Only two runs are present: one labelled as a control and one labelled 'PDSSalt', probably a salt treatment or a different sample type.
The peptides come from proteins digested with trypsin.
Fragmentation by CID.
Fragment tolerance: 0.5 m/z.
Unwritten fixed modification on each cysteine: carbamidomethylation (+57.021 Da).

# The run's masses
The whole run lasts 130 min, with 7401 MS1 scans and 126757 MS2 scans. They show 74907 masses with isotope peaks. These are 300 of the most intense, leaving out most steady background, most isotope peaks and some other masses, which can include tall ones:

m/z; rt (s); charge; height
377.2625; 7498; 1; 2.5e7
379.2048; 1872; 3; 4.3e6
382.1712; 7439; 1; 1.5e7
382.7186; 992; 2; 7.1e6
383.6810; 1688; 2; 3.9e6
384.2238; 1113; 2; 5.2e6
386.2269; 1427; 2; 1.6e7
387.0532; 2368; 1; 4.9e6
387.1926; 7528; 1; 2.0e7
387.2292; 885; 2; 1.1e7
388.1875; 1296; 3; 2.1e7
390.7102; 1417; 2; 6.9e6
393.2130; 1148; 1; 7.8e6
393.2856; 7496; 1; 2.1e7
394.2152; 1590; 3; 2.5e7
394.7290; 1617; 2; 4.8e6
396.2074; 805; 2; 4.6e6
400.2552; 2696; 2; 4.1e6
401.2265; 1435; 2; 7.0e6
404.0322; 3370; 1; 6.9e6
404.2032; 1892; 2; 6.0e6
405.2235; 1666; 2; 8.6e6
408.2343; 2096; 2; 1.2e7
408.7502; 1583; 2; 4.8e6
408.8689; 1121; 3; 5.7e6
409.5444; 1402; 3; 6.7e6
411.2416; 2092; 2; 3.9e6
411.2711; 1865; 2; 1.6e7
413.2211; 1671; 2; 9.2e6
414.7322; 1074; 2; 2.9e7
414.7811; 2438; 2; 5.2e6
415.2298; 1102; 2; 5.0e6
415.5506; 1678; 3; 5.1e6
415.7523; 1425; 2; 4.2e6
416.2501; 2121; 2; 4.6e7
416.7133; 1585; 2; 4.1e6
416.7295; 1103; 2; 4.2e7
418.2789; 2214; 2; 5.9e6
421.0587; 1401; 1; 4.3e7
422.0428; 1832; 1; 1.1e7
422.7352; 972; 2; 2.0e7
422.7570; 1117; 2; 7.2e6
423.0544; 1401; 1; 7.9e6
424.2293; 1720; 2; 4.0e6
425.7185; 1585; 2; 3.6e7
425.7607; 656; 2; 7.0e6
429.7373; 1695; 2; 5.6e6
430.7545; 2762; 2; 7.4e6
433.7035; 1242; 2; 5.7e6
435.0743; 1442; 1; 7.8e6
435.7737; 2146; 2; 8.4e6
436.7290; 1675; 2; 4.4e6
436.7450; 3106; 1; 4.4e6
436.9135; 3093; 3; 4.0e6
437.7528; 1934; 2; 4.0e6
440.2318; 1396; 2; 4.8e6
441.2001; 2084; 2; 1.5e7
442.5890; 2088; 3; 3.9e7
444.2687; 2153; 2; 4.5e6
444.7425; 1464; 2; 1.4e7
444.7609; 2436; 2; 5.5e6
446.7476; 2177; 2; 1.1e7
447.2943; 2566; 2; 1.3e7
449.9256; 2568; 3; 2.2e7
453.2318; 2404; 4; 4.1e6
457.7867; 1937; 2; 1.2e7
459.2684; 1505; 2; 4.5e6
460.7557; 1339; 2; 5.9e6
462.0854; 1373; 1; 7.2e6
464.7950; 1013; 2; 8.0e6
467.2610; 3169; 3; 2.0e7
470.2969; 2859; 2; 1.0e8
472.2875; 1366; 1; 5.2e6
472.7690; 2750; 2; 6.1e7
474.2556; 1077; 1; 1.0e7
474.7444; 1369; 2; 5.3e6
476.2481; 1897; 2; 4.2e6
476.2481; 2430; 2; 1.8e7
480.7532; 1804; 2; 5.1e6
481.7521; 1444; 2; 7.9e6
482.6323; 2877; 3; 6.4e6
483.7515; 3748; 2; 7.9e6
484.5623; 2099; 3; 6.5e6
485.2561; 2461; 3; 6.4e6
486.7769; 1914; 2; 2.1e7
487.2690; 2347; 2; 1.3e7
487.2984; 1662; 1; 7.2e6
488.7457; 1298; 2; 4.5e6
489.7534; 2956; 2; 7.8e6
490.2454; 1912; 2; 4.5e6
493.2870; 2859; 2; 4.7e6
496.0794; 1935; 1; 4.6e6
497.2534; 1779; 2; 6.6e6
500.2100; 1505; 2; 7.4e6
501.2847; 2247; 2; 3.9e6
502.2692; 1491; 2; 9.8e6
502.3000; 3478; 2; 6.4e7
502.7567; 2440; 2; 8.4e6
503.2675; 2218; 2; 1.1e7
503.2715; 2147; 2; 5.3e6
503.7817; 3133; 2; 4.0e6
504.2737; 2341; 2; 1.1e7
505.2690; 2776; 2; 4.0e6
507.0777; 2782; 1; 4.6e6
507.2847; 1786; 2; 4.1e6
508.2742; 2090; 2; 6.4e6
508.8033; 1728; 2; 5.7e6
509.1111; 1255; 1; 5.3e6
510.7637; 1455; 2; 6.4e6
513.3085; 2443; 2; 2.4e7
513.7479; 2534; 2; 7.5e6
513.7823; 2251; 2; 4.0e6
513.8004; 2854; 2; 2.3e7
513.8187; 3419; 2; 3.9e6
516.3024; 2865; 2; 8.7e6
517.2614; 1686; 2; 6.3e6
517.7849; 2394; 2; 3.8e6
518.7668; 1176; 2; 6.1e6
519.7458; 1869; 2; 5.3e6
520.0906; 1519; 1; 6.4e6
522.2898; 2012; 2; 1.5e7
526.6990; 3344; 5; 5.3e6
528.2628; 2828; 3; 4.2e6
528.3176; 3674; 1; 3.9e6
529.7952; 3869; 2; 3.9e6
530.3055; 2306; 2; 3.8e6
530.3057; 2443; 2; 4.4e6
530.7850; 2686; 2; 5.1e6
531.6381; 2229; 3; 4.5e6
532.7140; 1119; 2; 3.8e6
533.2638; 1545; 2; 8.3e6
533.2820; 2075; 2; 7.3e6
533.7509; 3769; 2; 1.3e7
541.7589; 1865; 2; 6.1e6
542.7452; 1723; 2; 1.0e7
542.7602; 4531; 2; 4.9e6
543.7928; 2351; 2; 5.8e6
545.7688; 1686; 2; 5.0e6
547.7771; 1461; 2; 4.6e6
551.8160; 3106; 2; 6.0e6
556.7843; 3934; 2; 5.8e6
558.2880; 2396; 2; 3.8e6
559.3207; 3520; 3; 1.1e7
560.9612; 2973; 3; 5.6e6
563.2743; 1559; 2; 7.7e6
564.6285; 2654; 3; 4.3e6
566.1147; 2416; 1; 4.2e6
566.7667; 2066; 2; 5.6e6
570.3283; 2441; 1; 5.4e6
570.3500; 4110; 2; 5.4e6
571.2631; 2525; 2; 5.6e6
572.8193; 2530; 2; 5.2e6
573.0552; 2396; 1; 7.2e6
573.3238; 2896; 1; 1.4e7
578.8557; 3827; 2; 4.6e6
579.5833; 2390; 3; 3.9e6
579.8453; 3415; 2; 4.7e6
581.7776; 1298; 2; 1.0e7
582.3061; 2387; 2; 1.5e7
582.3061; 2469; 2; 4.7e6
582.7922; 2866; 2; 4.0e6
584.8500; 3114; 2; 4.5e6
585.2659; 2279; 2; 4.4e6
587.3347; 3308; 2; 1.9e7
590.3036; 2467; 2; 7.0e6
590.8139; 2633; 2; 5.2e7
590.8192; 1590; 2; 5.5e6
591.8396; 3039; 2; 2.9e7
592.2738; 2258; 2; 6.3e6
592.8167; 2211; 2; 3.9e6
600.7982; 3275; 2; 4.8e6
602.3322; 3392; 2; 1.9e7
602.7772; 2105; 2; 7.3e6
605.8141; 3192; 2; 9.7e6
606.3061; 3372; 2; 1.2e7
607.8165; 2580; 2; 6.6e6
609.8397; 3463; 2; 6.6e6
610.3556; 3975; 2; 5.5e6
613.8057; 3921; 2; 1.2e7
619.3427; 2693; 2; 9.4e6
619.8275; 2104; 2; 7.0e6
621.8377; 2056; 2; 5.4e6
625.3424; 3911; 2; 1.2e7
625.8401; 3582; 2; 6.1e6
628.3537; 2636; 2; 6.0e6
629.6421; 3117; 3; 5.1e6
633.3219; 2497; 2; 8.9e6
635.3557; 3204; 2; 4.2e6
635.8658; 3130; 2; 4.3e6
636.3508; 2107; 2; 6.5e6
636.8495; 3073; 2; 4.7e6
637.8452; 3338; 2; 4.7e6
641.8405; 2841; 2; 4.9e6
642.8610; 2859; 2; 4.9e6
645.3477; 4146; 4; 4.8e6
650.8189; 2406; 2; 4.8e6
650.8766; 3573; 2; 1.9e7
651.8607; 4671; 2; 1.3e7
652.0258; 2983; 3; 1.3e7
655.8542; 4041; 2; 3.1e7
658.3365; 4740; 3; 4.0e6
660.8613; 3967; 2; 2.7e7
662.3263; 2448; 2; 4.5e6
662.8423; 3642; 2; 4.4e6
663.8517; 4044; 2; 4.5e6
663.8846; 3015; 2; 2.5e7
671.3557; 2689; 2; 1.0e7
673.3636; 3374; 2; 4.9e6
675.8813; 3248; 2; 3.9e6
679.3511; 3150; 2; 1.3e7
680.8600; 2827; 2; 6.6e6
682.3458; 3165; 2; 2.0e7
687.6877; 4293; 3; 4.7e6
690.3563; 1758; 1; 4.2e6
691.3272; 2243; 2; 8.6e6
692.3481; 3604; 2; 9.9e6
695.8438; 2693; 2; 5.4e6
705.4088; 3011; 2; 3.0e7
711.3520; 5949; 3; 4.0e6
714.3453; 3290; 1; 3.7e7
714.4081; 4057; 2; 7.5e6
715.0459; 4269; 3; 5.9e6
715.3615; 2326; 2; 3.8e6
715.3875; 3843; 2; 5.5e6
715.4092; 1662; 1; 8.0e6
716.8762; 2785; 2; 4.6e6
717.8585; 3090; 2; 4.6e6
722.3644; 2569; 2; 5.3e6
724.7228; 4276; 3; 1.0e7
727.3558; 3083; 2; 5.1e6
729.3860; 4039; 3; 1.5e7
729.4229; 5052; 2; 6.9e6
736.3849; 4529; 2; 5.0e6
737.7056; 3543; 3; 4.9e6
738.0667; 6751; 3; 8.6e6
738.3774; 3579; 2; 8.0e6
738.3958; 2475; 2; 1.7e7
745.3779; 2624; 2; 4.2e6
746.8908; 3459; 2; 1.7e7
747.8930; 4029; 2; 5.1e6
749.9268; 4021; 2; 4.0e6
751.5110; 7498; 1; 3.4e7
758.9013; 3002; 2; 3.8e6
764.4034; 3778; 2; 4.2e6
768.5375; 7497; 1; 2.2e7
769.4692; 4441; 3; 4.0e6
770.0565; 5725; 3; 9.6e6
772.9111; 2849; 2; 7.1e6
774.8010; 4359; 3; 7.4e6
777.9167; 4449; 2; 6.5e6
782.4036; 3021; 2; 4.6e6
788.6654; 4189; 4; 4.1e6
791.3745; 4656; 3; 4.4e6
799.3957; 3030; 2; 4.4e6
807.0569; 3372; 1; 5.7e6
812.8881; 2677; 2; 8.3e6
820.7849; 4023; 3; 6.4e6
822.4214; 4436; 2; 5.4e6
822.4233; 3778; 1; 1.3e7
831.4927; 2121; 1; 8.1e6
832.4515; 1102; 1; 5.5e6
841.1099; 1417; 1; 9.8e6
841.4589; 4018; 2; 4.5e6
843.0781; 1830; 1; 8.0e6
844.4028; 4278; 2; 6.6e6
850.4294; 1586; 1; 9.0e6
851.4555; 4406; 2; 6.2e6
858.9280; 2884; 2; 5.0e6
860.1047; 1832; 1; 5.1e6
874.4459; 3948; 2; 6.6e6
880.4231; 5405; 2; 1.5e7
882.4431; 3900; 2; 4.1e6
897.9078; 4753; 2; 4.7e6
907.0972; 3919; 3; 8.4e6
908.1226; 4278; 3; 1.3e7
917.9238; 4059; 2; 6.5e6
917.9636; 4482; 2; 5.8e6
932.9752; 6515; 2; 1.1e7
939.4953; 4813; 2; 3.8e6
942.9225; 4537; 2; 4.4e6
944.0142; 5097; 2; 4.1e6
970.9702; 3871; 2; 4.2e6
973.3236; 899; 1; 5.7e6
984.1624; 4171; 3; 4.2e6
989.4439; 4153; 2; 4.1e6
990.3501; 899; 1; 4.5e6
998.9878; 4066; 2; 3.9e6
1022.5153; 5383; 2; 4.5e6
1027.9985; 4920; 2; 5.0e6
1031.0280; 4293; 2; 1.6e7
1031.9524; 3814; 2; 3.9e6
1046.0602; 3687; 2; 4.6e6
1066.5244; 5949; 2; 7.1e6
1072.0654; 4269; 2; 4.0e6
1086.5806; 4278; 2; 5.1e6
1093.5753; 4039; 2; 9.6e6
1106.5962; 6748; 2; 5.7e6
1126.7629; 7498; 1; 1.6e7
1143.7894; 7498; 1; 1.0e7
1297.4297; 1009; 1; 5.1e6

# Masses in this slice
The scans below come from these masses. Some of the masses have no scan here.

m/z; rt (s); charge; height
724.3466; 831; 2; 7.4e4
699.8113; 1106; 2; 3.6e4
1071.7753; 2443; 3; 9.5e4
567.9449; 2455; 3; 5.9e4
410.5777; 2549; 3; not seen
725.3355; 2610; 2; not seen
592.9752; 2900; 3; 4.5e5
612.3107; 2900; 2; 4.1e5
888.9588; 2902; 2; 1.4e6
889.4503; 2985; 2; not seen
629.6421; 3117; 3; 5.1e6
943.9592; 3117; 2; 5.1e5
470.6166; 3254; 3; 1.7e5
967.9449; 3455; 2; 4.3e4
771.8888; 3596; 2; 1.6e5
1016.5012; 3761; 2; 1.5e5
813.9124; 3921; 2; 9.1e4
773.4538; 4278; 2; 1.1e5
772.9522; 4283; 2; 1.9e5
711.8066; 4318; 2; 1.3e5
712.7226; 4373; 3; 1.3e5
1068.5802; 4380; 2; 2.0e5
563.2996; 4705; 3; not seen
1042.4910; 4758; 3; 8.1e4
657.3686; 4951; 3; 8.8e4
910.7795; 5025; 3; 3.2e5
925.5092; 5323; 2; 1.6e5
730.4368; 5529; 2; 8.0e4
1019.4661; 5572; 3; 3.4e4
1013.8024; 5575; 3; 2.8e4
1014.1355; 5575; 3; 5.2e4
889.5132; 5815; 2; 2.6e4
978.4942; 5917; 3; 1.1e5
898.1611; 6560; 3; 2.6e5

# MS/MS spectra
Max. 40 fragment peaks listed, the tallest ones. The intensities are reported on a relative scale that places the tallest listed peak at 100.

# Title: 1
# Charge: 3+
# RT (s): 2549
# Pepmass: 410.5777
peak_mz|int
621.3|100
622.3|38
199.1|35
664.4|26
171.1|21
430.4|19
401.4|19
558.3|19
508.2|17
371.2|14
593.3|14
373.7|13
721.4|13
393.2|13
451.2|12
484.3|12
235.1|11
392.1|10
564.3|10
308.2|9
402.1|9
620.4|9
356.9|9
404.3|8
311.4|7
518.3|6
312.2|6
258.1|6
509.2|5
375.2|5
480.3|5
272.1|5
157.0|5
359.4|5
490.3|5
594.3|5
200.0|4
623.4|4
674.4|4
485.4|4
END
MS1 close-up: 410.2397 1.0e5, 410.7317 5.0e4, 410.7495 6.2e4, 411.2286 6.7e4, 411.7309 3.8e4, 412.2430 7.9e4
Call: LHPVAPMLVPR, 99%
Fragment annotation:
272.1 y2
308.2 y5++ or b6++
356.9 y6++
371.2 y3
373.7 b7++
392.1 y7++
430.4 b8++
484.3 y4
485.4 y4 isotope
518.3 b5

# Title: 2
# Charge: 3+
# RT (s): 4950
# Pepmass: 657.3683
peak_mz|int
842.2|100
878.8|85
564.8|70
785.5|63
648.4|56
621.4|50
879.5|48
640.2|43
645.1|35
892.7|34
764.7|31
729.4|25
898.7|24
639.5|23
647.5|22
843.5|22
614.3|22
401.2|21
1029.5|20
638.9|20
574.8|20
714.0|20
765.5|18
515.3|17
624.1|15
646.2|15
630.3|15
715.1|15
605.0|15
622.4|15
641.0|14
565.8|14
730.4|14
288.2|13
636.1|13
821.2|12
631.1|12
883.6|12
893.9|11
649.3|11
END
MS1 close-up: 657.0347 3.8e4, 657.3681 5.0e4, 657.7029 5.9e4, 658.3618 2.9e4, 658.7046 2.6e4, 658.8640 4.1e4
Call: SVASSQLDQLVLDNVILR, 90%
Fragment annotation:
288.2 y2
401.2 y3
515.3 b10++
564.8 b11++
614.3 y5
621.4 b12++
729.4 y6
730.4 y6 isotope
785.5 b15++
842.2 b16++
883.6 y16-H2O++
892.7 y16++
898.7 b17++
1029.5 b10

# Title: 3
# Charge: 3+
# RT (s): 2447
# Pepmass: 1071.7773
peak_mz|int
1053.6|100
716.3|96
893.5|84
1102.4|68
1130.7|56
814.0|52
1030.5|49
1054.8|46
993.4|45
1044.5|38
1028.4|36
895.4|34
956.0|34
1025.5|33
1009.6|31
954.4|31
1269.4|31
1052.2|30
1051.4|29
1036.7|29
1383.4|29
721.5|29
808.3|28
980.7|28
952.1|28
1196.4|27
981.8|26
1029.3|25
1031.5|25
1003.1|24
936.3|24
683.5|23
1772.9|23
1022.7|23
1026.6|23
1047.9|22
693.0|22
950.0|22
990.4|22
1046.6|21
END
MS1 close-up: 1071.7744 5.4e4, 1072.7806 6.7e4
Call: GGGGGYGGGGGGYGGQGGGGYGQGGGGGYGQGGGGYGGQR, 90%
Fragment annotation:
693.0 y16++
716.3 b11-H2O
721.5 y17++
808.3 y9
814.0 b22-H2O++ or y19++
895.4 y20++
936.3 y10
954.4 b13
980.7 y23++
993.4 y11
1009.6 y24++
1102.4 y26++
1130.7 y27++
1196.4 b16
1269.4 y30++
1383.4 y34++
1772.9 b23 or y20-NH3

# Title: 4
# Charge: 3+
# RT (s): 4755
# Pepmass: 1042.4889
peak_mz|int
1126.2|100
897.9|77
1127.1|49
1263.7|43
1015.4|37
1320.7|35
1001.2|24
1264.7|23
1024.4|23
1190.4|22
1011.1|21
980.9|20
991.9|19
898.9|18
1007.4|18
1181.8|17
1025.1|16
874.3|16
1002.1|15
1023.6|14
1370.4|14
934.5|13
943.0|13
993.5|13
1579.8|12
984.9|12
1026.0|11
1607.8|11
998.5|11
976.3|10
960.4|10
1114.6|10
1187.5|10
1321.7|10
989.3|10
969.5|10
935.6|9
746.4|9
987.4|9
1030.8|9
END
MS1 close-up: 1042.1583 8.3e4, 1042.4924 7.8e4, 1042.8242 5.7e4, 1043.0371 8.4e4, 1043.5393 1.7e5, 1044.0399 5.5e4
Call: CPEVLFQPSMIGMEAAGIHEATYN(+0.98)SIMK, 35%; or CPEVLFQPSMIGMEAAGIHEATYNSIMK selected as M+1, 20%
Fragment annotation (best match):
746.4 b6
874.3 b7
989.3 y27+++
1126.2 b21-H2O++ or y21++
1190.4 y22++
1263.7 y23++
1320.7 y24++
1370.4 y25++

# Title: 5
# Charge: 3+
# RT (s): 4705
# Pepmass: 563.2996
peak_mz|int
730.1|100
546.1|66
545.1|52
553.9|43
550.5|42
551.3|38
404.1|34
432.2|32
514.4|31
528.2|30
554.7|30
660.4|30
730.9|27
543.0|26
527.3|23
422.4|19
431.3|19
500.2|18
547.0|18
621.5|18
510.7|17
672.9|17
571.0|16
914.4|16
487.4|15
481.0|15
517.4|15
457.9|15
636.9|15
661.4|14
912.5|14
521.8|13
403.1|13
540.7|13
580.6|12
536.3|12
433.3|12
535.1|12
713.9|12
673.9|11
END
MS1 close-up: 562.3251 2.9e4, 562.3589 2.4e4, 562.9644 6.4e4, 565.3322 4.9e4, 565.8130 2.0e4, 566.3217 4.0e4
Call: DLDALEKELDVLDAK selected as M+1, 98%
Fragment annotation:
457.9 b8++
514.4 b9++
527.3 y5-H2O
528.2 b5
545.1 y5
580.6 y10++
621.5 b11++
636.9 y11++
660.4 y6
661.4 y6 isotope
730.1 y13++
914.4 b8

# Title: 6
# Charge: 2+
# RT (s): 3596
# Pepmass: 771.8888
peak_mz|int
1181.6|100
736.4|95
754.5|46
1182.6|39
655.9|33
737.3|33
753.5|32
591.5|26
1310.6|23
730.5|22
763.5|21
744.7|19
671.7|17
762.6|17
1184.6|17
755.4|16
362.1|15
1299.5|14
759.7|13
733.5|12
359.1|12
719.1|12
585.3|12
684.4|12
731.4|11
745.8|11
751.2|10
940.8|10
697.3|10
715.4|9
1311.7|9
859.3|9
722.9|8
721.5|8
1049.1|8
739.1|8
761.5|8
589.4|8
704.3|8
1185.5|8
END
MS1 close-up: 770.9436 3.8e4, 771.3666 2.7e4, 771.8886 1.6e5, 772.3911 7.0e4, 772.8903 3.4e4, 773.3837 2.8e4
Call: TMEPDADVVLLDPK, 99%
Fragment annotation:
359.1 y3
362.1 b3
585.3 y5
591.5 y11++
655.9 y12++
684.4 y6
721.5 y13++
859.3 b8
1181.6 y11
1182.6 y11 isotope
1184.6 b11
1185.5 b11 isotope
1299.5 b12
1310.6 y12
1311.7 y12 isotope

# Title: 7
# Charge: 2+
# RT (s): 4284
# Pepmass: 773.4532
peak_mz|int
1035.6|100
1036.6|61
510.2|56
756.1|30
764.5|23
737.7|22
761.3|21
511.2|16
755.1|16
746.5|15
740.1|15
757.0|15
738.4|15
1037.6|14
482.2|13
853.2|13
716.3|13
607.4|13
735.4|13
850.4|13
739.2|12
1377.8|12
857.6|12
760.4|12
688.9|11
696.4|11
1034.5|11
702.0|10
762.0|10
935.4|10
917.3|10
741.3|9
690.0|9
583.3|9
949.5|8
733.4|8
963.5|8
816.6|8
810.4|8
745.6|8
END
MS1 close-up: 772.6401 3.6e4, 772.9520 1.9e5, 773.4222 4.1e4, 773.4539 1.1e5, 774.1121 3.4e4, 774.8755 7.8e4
Call: APPMIPGAPVVGGLLR selected as M+1, 60%
Fragment annotation:
482.2 a5
510.2 b5
511.2 b5 isotope
607.4 b6
688.9 y14++
696.4 y7-NH3
735.4 b8
737.7 y15++
810.4 y8
1035.6 y11
1036.6 y11 isotope

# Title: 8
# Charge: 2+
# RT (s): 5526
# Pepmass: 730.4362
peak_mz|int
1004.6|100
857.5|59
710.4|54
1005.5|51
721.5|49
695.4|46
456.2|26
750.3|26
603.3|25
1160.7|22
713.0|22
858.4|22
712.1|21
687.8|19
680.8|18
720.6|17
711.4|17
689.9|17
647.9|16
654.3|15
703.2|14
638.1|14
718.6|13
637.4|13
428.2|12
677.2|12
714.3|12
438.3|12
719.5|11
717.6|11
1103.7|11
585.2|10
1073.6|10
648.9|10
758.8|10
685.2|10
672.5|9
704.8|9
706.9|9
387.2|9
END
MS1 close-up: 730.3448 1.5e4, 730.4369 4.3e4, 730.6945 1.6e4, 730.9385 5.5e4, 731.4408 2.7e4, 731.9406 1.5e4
Call: GEIGVFFPLIVLR, 99%
Fragment annotation:
387.2 y3
428.2 a5
438.3 b5-H2O
456.2 b5
585.2 b6-H2O
603.3 b6
637.4 y11++
710.4 y6
711.4 y6 isotope
721.5 p-H2O++
750.3 b7
857.5 y7
858.4 y7 isotope
1004.6 y8
1005.5 y8 isotope
1073.6 b10
1103.7 y9
1160.7 y10

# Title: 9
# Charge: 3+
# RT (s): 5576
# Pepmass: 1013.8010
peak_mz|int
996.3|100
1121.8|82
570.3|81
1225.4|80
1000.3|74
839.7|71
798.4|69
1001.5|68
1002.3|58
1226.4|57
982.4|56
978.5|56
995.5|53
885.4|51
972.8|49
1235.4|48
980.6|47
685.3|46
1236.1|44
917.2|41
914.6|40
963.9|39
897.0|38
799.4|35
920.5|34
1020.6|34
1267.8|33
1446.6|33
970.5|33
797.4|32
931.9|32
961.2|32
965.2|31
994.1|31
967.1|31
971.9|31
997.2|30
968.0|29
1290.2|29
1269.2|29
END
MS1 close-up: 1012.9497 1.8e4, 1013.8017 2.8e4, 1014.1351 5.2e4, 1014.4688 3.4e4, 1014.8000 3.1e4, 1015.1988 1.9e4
Call: CLGLQLPFSDEADFSEMVDSPMPQGLR, 60%
Fragment annotation:
570.3 y5
685.3 b6
797.4 y14++ or b14++
798.4 y7
799.4 y7 isotope
885.4 y8
1000.3 y9
1020.6 b18++
1121.8 b20++
1235.4 b22++
1446.6 y13 or b13

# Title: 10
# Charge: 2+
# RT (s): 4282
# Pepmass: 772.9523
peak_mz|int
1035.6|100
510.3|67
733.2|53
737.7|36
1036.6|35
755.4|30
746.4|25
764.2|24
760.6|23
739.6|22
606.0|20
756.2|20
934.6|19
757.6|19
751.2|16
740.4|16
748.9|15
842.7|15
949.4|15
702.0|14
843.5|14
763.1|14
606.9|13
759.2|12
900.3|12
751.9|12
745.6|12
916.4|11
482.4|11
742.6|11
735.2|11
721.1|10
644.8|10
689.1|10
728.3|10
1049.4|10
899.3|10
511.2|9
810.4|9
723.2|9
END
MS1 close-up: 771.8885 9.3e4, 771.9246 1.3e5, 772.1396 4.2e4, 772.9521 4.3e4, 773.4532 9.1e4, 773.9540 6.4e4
Call: APPMIPGAPVVGGLLR, 90%
Fragment annotation:
510.3 b5
511.2 b5 isotope
689.1 y14++
735.2 b8
737.7 y15++
764.2 p-H2O++
810.4 y8
1035.6 y11
1036.6 y11 isotope

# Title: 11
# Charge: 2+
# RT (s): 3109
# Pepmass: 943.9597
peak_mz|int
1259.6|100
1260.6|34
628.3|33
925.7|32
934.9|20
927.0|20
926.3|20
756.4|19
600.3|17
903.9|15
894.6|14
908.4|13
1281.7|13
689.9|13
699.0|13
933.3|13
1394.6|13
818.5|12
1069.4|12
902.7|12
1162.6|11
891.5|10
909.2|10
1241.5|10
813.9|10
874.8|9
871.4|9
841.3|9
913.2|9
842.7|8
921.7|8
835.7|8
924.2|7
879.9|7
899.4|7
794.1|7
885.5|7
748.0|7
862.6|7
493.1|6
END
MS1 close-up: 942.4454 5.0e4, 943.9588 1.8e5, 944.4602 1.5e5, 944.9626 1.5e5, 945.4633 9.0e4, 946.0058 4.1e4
Call: FLDDHPGGDDVLLSSTAK, 99%
Fragment annotation:
493.1 y5
600.3 a5
628.3 b5
689.9 y14-H2O++
699.0 y14++
756.4 y15++
813.9 y16++
818.5 y8
926.3 a9
934.9 p-H2O++
1069.4 b10
1162.6 y12
1241.5 y13-H2O
1259.6 y13
1260.6 y13 isotope
1281.7 b12
1394.6 b13

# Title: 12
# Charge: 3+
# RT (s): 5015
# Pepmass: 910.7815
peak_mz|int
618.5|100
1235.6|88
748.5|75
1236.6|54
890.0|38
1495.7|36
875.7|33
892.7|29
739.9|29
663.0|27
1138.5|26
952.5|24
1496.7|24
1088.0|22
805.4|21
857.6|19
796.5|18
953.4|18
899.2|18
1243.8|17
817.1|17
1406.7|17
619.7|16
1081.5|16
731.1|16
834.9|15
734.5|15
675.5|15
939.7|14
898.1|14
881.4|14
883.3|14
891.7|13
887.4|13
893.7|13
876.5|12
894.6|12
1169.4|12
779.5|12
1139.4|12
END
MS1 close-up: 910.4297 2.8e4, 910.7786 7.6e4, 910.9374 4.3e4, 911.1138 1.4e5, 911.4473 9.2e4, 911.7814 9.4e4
Call: LMEGEHVGPFNLGNPGEFTMLELAK, 85%; or LMEGDHIGPFNLGNPGEFTMLELAK, 5%
Fragment annotation (best match):
618.5 y11++
663.0 b12++
675.5 y12++
748.5 b14++
796.5 b7
805.4 y7
890.0 b17++
939.7 y17++
952.5 y8
953.4 y8 isotope
1081.5 y9
1138.5 y10
1139.4 y10 isotope
1235.6 y11
1236.6 y11 isotope
1243.8 y23++
1406.7 y13
1495.7 b14
1496.7 b14 isotope

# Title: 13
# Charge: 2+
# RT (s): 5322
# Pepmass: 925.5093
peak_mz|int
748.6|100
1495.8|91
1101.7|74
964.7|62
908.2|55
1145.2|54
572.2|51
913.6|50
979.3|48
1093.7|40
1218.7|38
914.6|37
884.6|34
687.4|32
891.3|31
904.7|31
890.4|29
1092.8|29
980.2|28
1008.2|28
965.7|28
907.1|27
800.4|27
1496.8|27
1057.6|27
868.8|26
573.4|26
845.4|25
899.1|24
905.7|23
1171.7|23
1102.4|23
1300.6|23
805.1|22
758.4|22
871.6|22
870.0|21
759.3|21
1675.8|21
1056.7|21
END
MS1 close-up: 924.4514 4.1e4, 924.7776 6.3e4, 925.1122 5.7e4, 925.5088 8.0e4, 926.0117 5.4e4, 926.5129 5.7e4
Call: (+42.01)-AQIPNLDNAALNLTALR, 99%
Fragment annotation:
687.4 y6
748.6 y14++
800.4 y7
805.1 y15++
871.6 y8
890.4 b8-H2O
891.3 b8-NH3
908.2 b8
979.3 b9
980.2 b9 isotope
1056.7 y10
1171.7 y11
1495.8 y14
1496.8 y14 isotope
1675.8 b16

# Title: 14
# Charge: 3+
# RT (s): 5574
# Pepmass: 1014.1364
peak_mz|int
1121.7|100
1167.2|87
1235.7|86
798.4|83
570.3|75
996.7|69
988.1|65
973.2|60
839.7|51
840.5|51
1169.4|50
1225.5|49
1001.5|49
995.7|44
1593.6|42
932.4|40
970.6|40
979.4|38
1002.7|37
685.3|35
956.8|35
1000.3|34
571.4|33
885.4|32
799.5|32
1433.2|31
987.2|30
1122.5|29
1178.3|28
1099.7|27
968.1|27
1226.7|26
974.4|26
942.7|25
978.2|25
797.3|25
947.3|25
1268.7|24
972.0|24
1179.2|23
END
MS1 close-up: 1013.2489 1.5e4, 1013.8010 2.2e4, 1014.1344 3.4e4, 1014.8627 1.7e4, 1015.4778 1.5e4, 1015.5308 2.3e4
Call: CLGLQLPFSDEADFSEMVDSPMPQGLR selected as M+1, 90%
Fragment annotation:
570.3 y5
571.4 y5 isotope
685.3 b6
797.3 y14++ or b14++
798.4 y7
799.5 y7 isotope
885.4 y8
1000.3 y9
1099.7 y10
1121.7 b20++
1178.3 y21++
1235.7 b22++
1433.2 b26++
1593.6 y14 or b14

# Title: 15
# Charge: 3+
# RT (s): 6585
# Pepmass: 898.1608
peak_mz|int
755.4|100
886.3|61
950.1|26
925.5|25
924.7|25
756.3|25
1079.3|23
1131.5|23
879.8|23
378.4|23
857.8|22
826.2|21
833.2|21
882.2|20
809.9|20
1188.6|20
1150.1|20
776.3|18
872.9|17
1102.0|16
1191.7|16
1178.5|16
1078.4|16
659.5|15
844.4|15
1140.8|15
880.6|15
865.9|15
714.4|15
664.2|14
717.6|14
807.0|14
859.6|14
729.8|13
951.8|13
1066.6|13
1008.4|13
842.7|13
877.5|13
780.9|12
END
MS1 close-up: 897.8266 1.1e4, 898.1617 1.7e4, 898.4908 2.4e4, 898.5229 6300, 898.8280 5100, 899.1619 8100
Call: DTVAEQSIPALIQILSSGLPNLQQR selected as M+1, 60%
Fragment annotation:
378.4 y6++
714.4 b7-NH3
755.4 y6
756.3 y6 isotope
844.4 b8
924.7 y17++
925.5 y8
1131.5 b22++
1188.6 y22++

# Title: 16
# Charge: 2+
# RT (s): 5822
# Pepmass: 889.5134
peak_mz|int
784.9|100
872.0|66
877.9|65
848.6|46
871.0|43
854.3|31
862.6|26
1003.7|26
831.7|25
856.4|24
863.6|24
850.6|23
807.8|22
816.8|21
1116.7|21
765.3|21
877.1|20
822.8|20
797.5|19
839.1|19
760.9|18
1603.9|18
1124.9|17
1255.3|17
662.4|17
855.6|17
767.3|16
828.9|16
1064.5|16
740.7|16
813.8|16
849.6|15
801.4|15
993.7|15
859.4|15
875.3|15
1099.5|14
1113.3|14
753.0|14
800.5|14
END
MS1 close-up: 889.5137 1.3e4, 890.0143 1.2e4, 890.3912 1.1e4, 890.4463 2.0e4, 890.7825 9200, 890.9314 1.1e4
Call: LAVLYDTLNLLQFVR, 90%
Fragment annotation:
662.4 y5
797.5 y13++
1003.7 b9
1116.7 b10
1603.9 b14

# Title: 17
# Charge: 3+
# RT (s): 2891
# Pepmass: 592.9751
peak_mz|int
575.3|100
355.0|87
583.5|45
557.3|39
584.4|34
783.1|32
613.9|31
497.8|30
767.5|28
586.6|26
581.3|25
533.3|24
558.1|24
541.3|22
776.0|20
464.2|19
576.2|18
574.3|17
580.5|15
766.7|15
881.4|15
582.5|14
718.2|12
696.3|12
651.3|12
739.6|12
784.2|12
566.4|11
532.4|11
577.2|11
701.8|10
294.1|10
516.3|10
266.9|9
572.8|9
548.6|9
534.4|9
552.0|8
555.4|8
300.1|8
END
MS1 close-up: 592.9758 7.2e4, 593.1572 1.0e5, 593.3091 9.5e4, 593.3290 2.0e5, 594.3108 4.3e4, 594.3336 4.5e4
Call: IINEPTAAALSYGTNNK, 90%
Fragment annotation:
497.8 b10++
532.4 b11-H2O++
533.3 y5
534.4 y5 isotope
541.3 b11++
555.4 y11++
613.9 b12-H2O++
651.3 b13++ or b6-NH3
696.3 y6
701.8 b14++
776.0 y15++
783.1 y7
784.2 y7 isotope
881.4 b9

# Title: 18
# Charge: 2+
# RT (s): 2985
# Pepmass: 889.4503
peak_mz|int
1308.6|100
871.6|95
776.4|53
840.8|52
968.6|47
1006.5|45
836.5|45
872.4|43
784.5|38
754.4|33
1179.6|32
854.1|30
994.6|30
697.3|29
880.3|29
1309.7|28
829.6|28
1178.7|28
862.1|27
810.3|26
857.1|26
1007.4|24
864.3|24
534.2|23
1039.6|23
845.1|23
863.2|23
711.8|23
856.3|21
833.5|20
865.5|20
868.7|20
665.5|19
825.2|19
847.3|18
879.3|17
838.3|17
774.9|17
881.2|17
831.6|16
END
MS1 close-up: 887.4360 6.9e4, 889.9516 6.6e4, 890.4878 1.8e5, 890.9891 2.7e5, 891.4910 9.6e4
Call: IINEPTAAALSYGTNN(+0.98)K, 50%; or IINEPTAAALSYGTN(+0.98)NK, 45%
Fragment annotation (best match):
534.2 y5
697.3 y6
776.4 y15++
784.5 y7
810.3 b8
968.6 y9
994.6 b10
1039.6 y10
1308.6 y13
1309.7 y13 isotope

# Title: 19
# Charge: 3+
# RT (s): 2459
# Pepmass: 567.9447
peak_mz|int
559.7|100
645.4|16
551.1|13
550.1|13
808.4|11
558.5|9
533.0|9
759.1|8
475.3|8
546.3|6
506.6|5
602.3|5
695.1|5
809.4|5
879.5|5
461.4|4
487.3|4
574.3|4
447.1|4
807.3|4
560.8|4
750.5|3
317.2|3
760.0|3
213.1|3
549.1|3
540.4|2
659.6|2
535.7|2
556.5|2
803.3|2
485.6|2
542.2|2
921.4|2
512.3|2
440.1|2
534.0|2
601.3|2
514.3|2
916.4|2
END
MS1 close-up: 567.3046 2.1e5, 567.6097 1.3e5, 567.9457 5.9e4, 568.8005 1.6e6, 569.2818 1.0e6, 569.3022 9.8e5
Call: ALQNFTGHVMPNTDR selected as M+1, 55%
Fragment annotation:
487.3 y4-H2O
550.1 b10++
574.3 b5
602.3 y5
695.1 y12++
759.1 y13++

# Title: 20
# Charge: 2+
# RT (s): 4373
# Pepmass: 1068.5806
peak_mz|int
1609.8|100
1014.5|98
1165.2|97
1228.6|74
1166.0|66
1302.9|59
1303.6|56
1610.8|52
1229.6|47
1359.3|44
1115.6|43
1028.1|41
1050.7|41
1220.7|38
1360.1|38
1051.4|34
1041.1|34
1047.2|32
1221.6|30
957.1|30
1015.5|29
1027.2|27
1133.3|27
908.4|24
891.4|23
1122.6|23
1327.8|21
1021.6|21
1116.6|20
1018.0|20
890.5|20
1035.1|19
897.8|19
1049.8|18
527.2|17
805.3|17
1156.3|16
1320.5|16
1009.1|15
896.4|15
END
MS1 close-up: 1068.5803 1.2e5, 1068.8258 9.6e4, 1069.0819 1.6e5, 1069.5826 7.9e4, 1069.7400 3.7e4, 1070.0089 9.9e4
Call: ELVNAPANVLTPAVLAEEASK, 90%
Fragment annotation:
527.2 b5
805.3 y16++
890.5 b9-H2O
891.4 b9-NH3
897.8 y18++
908.4 b9
1014.5 y10
1015.5 y10 isotope
1021.6 b10
1115.6 y11
1116.6 y11 isotope
1122.6 b11
1228.6 y12
1229.6 y12 isotope
1327.8 y13
1609.8 y16
1610.8 y16 isotope

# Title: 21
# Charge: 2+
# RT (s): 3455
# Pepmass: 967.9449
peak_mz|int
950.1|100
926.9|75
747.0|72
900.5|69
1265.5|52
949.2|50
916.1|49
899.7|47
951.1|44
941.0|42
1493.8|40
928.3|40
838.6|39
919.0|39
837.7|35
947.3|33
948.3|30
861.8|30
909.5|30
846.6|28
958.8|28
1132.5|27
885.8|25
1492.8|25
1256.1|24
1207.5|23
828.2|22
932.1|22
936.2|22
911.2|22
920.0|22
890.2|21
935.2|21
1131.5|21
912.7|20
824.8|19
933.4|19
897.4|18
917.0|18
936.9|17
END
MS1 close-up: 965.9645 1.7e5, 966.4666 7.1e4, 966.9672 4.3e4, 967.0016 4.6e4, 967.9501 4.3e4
Call: EIWDGSDPVDYNTTPPK selected as M+1, 45%; or MDNADKELANSTARSSQP, 10%
Fragment annotation (best match):
846.6 y15++
900.5 b8
958.8 p-H2O++
1131.5 y10
1492.8 b13

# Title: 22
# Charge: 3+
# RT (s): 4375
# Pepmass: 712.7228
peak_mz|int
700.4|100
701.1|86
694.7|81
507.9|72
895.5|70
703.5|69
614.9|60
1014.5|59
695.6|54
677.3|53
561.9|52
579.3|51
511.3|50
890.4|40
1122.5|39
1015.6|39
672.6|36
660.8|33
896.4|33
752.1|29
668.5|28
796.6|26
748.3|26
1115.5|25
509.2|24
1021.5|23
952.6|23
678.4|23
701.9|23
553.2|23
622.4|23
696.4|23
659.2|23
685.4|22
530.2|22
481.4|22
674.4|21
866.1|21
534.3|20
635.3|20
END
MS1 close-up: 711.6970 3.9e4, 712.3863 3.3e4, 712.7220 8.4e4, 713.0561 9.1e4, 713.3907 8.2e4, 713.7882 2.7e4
Same neutral mass as scan 20, in a different charge state and at about the same time. Recurring here: that scan's b10, b11, y10 and y11.
Call: ELVNAPANVLTPAVLAEEASK, 60%
Fragment annotation:
507.9 y10++
509.2 b5-H2O
511.3 b10++
561.9 b11++
614.9 y12++
677.3 b7-H2O
752.1 b15++
796.6 y16-H2O++
1014.5 y10
1015.6 y10 isotope
1021.5 b10
1115.5 y11
1122.5 b11

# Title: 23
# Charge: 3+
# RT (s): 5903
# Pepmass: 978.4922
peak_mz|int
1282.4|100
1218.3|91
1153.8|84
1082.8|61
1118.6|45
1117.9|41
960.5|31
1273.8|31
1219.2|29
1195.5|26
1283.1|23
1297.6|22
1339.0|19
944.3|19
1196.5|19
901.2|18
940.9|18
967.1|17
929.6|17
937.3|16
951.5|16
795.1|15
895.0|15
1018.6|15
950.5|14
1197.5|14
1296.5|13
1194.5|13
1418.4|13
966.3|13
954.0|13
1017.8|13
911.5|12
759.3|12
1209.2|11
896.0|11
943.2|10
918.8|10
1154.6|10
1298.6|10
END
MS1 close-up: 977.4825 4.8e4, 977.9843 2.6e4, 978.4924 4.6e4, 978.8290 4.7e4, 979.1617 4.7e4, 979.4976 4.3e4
Call: VSALQEAAEAYLVGLFEDTNLCAIHAK, 90%
Fragment annotation:
795.1 y14++
901.2 y16++
954.0 b18++
1082.8 y19++
1117.9 y20++ or b21++
1153.8 y21++
1218.3 y22++
1282.4 y23++
1339.0 y24++

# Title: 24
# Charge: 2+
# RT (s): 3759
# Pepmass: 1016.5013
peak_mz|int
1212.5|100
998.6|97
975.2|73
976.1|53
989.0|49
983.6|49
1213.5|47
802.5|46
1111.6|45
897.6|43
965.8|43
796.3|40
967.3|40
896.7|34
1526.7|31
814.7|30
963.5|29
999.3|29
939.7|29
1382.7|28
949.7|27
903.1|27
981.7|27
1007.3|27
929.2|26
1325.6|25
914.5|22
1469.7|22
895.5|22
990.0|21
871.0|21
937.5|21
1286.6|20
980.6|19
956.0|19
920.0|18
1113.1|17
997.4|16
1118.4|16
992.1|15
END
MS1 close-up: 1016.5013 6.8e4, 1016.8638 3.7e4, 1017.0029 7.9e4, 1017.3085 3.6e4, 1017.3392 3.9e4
Call: GFSLTGSGITTDVQTSYAAR, 99%
Fragment annotation:
796.3 y7
871.0 y17++
895.5 y8
914.5 y18++
1007.3 p-H2O++
1111.6 y10
1212.5 y11
1213.5 y11 isotope
1325.6 y12
1382.7 y13
1469.7 y14
1526.7 y15

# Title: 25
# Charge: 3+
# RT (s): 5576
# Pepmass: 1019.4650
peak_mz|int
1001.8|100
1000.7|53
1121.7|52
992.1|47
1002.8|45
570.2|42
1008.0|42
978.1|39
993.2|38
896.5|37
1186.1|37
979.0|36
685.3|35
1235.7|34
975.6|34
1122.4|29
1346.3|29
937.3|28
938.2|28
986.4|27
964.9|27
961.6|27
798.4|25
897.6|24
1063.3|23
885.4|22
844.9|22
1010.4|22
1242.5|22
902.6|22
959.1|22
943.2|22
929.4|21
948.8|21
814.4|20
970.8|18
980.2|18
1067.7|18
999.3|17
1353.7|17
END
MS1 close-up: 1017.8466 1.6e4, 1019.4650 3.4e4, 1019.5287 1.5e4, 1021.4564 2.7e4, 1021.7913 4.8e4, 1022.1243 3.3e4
Call: CLGLQLPFSDEADFSEM(+15.99)VDSPMPQGLR selected as M+1, 90%
Fragment annotation:
570.2 y5
685.3 b6
798.4 y7
885.4 y8
896.5 b16-H2O++
929.4 b8
1000.7 y9
1186.1 y21++
1242.5 y22++ or b11-H2O

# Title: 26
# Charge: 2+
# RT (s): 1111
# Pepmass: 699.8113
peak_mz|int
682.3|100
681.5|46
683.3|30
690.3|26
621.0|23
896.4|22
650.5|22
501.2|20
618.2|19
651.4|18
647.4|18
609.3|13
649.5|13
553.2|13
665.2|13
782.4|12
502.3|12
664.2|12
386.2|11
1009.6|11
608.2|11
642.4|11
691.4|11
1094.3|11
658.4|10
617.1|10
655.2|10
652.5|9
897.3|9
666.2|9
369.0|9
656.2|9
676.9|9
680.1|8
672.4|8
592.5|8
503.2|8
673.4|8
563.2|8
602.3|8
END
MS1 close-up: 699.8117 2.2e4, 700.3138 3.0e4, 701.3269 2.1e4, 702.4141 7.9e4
Call: SAACLNSSSTDTGK, 99%
Fragment annotation:
608.2 y6
617.1 b6
621.0 y12++
782.4 y8
896.4 y9
897.3 y9 isotope
1009.6 y10
1094.3 b11

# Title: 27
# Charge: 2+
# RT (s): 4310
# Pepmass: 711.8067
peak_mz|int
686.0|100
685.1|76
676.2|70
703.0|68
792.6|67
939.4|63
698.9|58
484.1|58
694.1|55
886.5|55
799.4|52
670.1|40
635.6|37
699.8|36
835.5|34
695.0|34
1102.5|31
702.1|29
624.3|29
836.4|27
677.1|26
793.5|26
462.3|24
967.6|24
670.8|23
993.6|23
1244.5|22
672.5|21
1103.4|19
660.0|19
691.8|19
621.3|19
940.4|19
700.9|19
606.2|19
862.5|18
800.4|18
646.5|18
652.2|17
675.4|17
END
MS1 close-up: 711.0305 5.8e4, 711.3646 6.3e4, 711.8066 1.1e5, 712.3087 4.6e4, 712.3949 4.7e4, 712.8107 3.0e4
Call: IEMYSPAFYAAC, 99%
Fragment annotation:
484.1 y4
606.2 b5-H2O
624.3 b5
703.0 p-H2O++
799.4 y7
800.4 y7 isotope
886.5 y8
939.4 b8
940.4 b8 isotope
1102.5 b9
1103.4 b9 isotope
1244.5 b11

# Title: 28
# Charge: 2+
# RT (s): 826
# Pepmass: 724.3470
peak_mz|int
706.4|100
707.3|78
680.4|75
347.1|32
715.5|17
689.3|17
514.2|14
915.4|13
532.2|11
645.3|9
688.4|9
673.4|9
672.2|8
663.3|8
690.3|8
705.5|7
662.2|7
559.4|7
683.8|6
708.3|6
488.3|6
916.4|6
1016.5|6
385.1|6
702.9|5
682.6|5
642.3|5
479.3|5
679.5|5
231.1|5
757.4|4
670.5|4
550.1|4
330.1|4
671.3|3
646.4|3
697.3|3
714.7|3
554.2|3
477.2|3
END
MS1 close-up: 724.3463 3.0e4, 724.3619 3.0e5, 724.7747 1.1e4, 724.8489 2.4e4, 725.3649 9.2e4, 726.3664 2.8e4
Call: AGTTTTGGGAGGAAQGGR, 90%
Fragment annotation:
488.3 y5
673.4 y8
689.3 y17++
715.5 p-H2O++
757.4 b10-H2O
915.4 y12
916.4 y12 isotope
1016.5 y13

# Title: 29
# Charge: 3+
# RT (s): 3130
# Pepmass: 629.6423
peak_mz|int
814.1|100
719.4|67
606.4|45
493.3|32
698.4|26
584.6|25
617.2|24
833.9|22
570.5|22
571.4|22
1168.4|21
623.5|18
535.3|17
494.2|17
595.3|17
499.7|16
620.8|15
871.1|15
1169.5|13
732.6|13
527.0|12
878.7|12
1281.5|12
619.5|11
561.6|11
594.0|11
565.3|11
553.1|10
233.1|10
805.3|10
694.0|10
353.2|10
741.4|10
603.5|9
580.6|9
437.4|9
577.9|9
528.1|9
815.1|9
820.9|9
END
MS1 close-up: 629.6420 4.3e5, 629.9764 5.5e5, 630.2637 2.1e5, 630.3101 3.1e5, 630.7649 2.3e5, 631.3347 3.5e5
Same neutral mass as scan 11, in a different charge state and at about the same time. Recurring here: scan 11's b12, y5 and y16++.
Call: FLDDHPGGDDVLLSSTAK, 99%
Fragment annotation:
233.1 a2
493.3 y5
535.3 b10++
584.6 b11++
606.4 y6
719.4 y7
741.4 b14++
814.1 y16++
871.1 b17++
1168.4 b11
1169.5 b11 isotope
1281.5 b12

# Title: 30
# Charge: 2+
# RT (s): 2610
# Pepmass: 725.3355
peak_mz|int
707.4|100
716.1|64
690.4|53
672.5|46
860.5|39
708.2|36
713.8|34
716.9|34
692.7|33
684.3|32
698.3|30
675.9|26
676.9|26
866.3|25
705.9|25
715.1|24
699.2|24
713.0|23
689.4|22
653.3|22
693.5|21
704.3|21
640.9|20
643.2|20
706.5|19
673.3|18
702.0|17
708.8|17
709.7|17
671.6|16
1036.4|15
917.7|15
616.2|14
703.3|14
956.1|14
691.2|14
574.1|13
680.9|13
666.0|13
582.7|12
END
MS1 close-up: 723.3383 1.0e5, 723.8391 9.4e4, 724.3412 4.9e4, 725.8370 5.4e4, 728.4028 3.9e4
Call: GLDQGLDCDTISR, 90%
Fragment annotation:
582.7 y10++
716.1 p-H2O++
866.3 y7
1036.4 y9

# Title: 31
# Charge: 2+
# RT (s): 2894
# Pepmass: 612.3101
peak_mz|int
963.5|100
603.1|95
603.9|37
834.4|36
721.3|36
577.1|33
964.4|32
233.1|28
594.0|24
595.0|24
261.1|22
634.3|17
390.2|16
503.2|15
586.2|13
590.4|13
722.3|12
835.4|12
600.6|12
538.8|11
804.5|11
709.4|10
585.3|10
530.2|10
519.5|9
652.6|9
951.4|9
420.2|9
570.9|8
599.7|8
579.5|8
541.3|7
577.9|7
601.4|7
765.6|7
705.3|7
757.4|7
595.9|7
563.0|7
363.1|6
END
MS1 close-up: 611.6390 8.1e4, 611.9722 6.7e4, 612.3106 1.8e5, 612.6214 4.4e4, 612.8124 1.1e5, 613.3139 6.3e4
Call: FIELSDVGSEK, 99%
Fragment annotation:
233.1 a2
261.1 b2
363.1 y3
390.2 b3
420.2 y4
503.2 b4
538.8 y10++
590.4 b5
603.1 p-H2O++
634.3 y6
705.3 b6
721.3 y7
722.3 y7 isotope
804.5 b7
834.4 y8
835.4 y8 isotope
963.5 y9
964.4 y9 isotope

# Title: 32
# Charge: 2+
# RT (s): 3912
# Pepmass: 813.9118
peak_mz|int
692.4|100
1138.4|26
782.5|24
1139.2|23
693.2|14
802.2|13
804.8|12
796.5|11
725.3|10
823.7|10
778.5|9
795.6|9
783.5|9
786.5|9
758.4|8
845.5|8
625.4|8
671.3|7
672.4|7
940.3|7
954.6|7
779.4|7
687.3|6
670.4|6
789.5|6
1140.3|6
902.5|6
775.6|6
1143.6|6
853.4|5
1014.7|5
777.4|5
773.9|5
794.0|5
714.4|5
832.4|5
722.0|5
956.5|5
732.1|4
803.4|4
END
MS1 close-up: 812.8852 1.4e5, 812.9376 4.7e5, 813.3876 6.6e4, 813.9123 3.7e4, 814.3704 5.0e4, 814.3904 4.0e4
Call: FVVIDLSAGPCTYGK, 90%
Fragment annotation:
687.3 b6
725.3 y6
782.5 y7
783.5 y7 isotope
804.8 p-H2O++
845.5 b8
853.4 y8
902.5 b9
940.3 y9

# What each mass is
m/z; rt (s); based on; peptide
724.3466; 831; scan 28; AGTTTTGGGAGGAAQGGR
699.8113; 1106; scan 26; SAACLNSSSTDTGK
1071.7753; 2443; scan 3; GGGGGYGGGGGGYGGQGGGGYGQGGGGGYGQGGGGYGGQR
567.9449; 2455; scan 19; ALQNFTGHVMPNTDR selected as M+1 (uncertain)
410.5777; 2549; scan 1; LHPVAPMLVPR
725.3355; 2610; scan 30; GLDQGLDCDTISR
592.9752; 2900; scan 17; IINEPTAAALSYGTNNK
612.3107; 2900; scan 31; FIELSDVGSEK
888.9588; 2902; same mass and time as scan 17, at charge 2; IINEPTAAALSYGTNNK
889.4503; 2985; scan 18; IINEPTAAALSYGTNN(+0.98)K (site uncertain)
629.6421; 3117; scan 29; FLDDHPGGDDVLLSSTAK
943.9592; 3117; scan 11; FLDDHPGGDDVLLSSTAK
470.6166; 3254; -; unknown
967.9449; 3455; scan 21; EIWDGSDPVDYNTTPPK selected as M+1 (only a guess)
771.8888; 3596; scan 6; TMEPDADVVLLDPK
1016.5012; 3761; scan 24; GFSLTGSGITTDVQTSYAAR
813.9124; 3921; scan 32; FVVIDLSAGPCTYGK
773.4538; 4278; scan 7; APPMIPGAPVVGGLLR selected as M+1 (uncertain)
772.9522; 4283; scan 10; APPMIPGAPVVGGLLR
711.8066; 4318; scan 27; IEMYSPAFYAAC
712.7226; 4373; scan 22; ELVNAPANVLTPAVLAEEASK (uncertain)
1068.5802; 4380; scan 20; ELVNAPANVLTPAVLAEEASK
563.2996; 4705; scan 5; DLDALEKELDVLDAK selected as M+1
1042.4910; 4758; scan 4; CPEVLFQPSMIGMEAAGIHEATYN(+0.98)SIMK (only a guess)
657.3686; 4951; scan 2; SVASSQLDQLVLDNVILR
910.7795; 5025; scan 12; LMEGEHVGPFNLGNPGEFTMLELAK
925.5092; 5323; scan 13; (+42.01)-AQIPNLDNAALNLTALR
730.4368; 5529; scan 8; GEIGVFFPLIVLR
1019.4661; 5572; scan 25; CLGLQLPFSDEADFSEM(+15.99)VDSPMPQGLR selected as M+1
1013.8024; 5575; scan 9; CLGLQLPFSDEADFSEMVDSPMPQGLR (uncertain)
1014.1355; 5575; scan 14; CLGLQLPFSDEADFSEMVDSPMPQGLR selected as M+1
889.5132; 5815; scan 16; LAVLYDTLNLLQFVR
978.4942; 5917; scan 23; VSALQEAAEAYLVGLFEDTNLCAIHAK
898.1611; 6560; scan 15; DTVAEQSIPALIQILSSGLPNLQQR selected as M+1 (uncertain)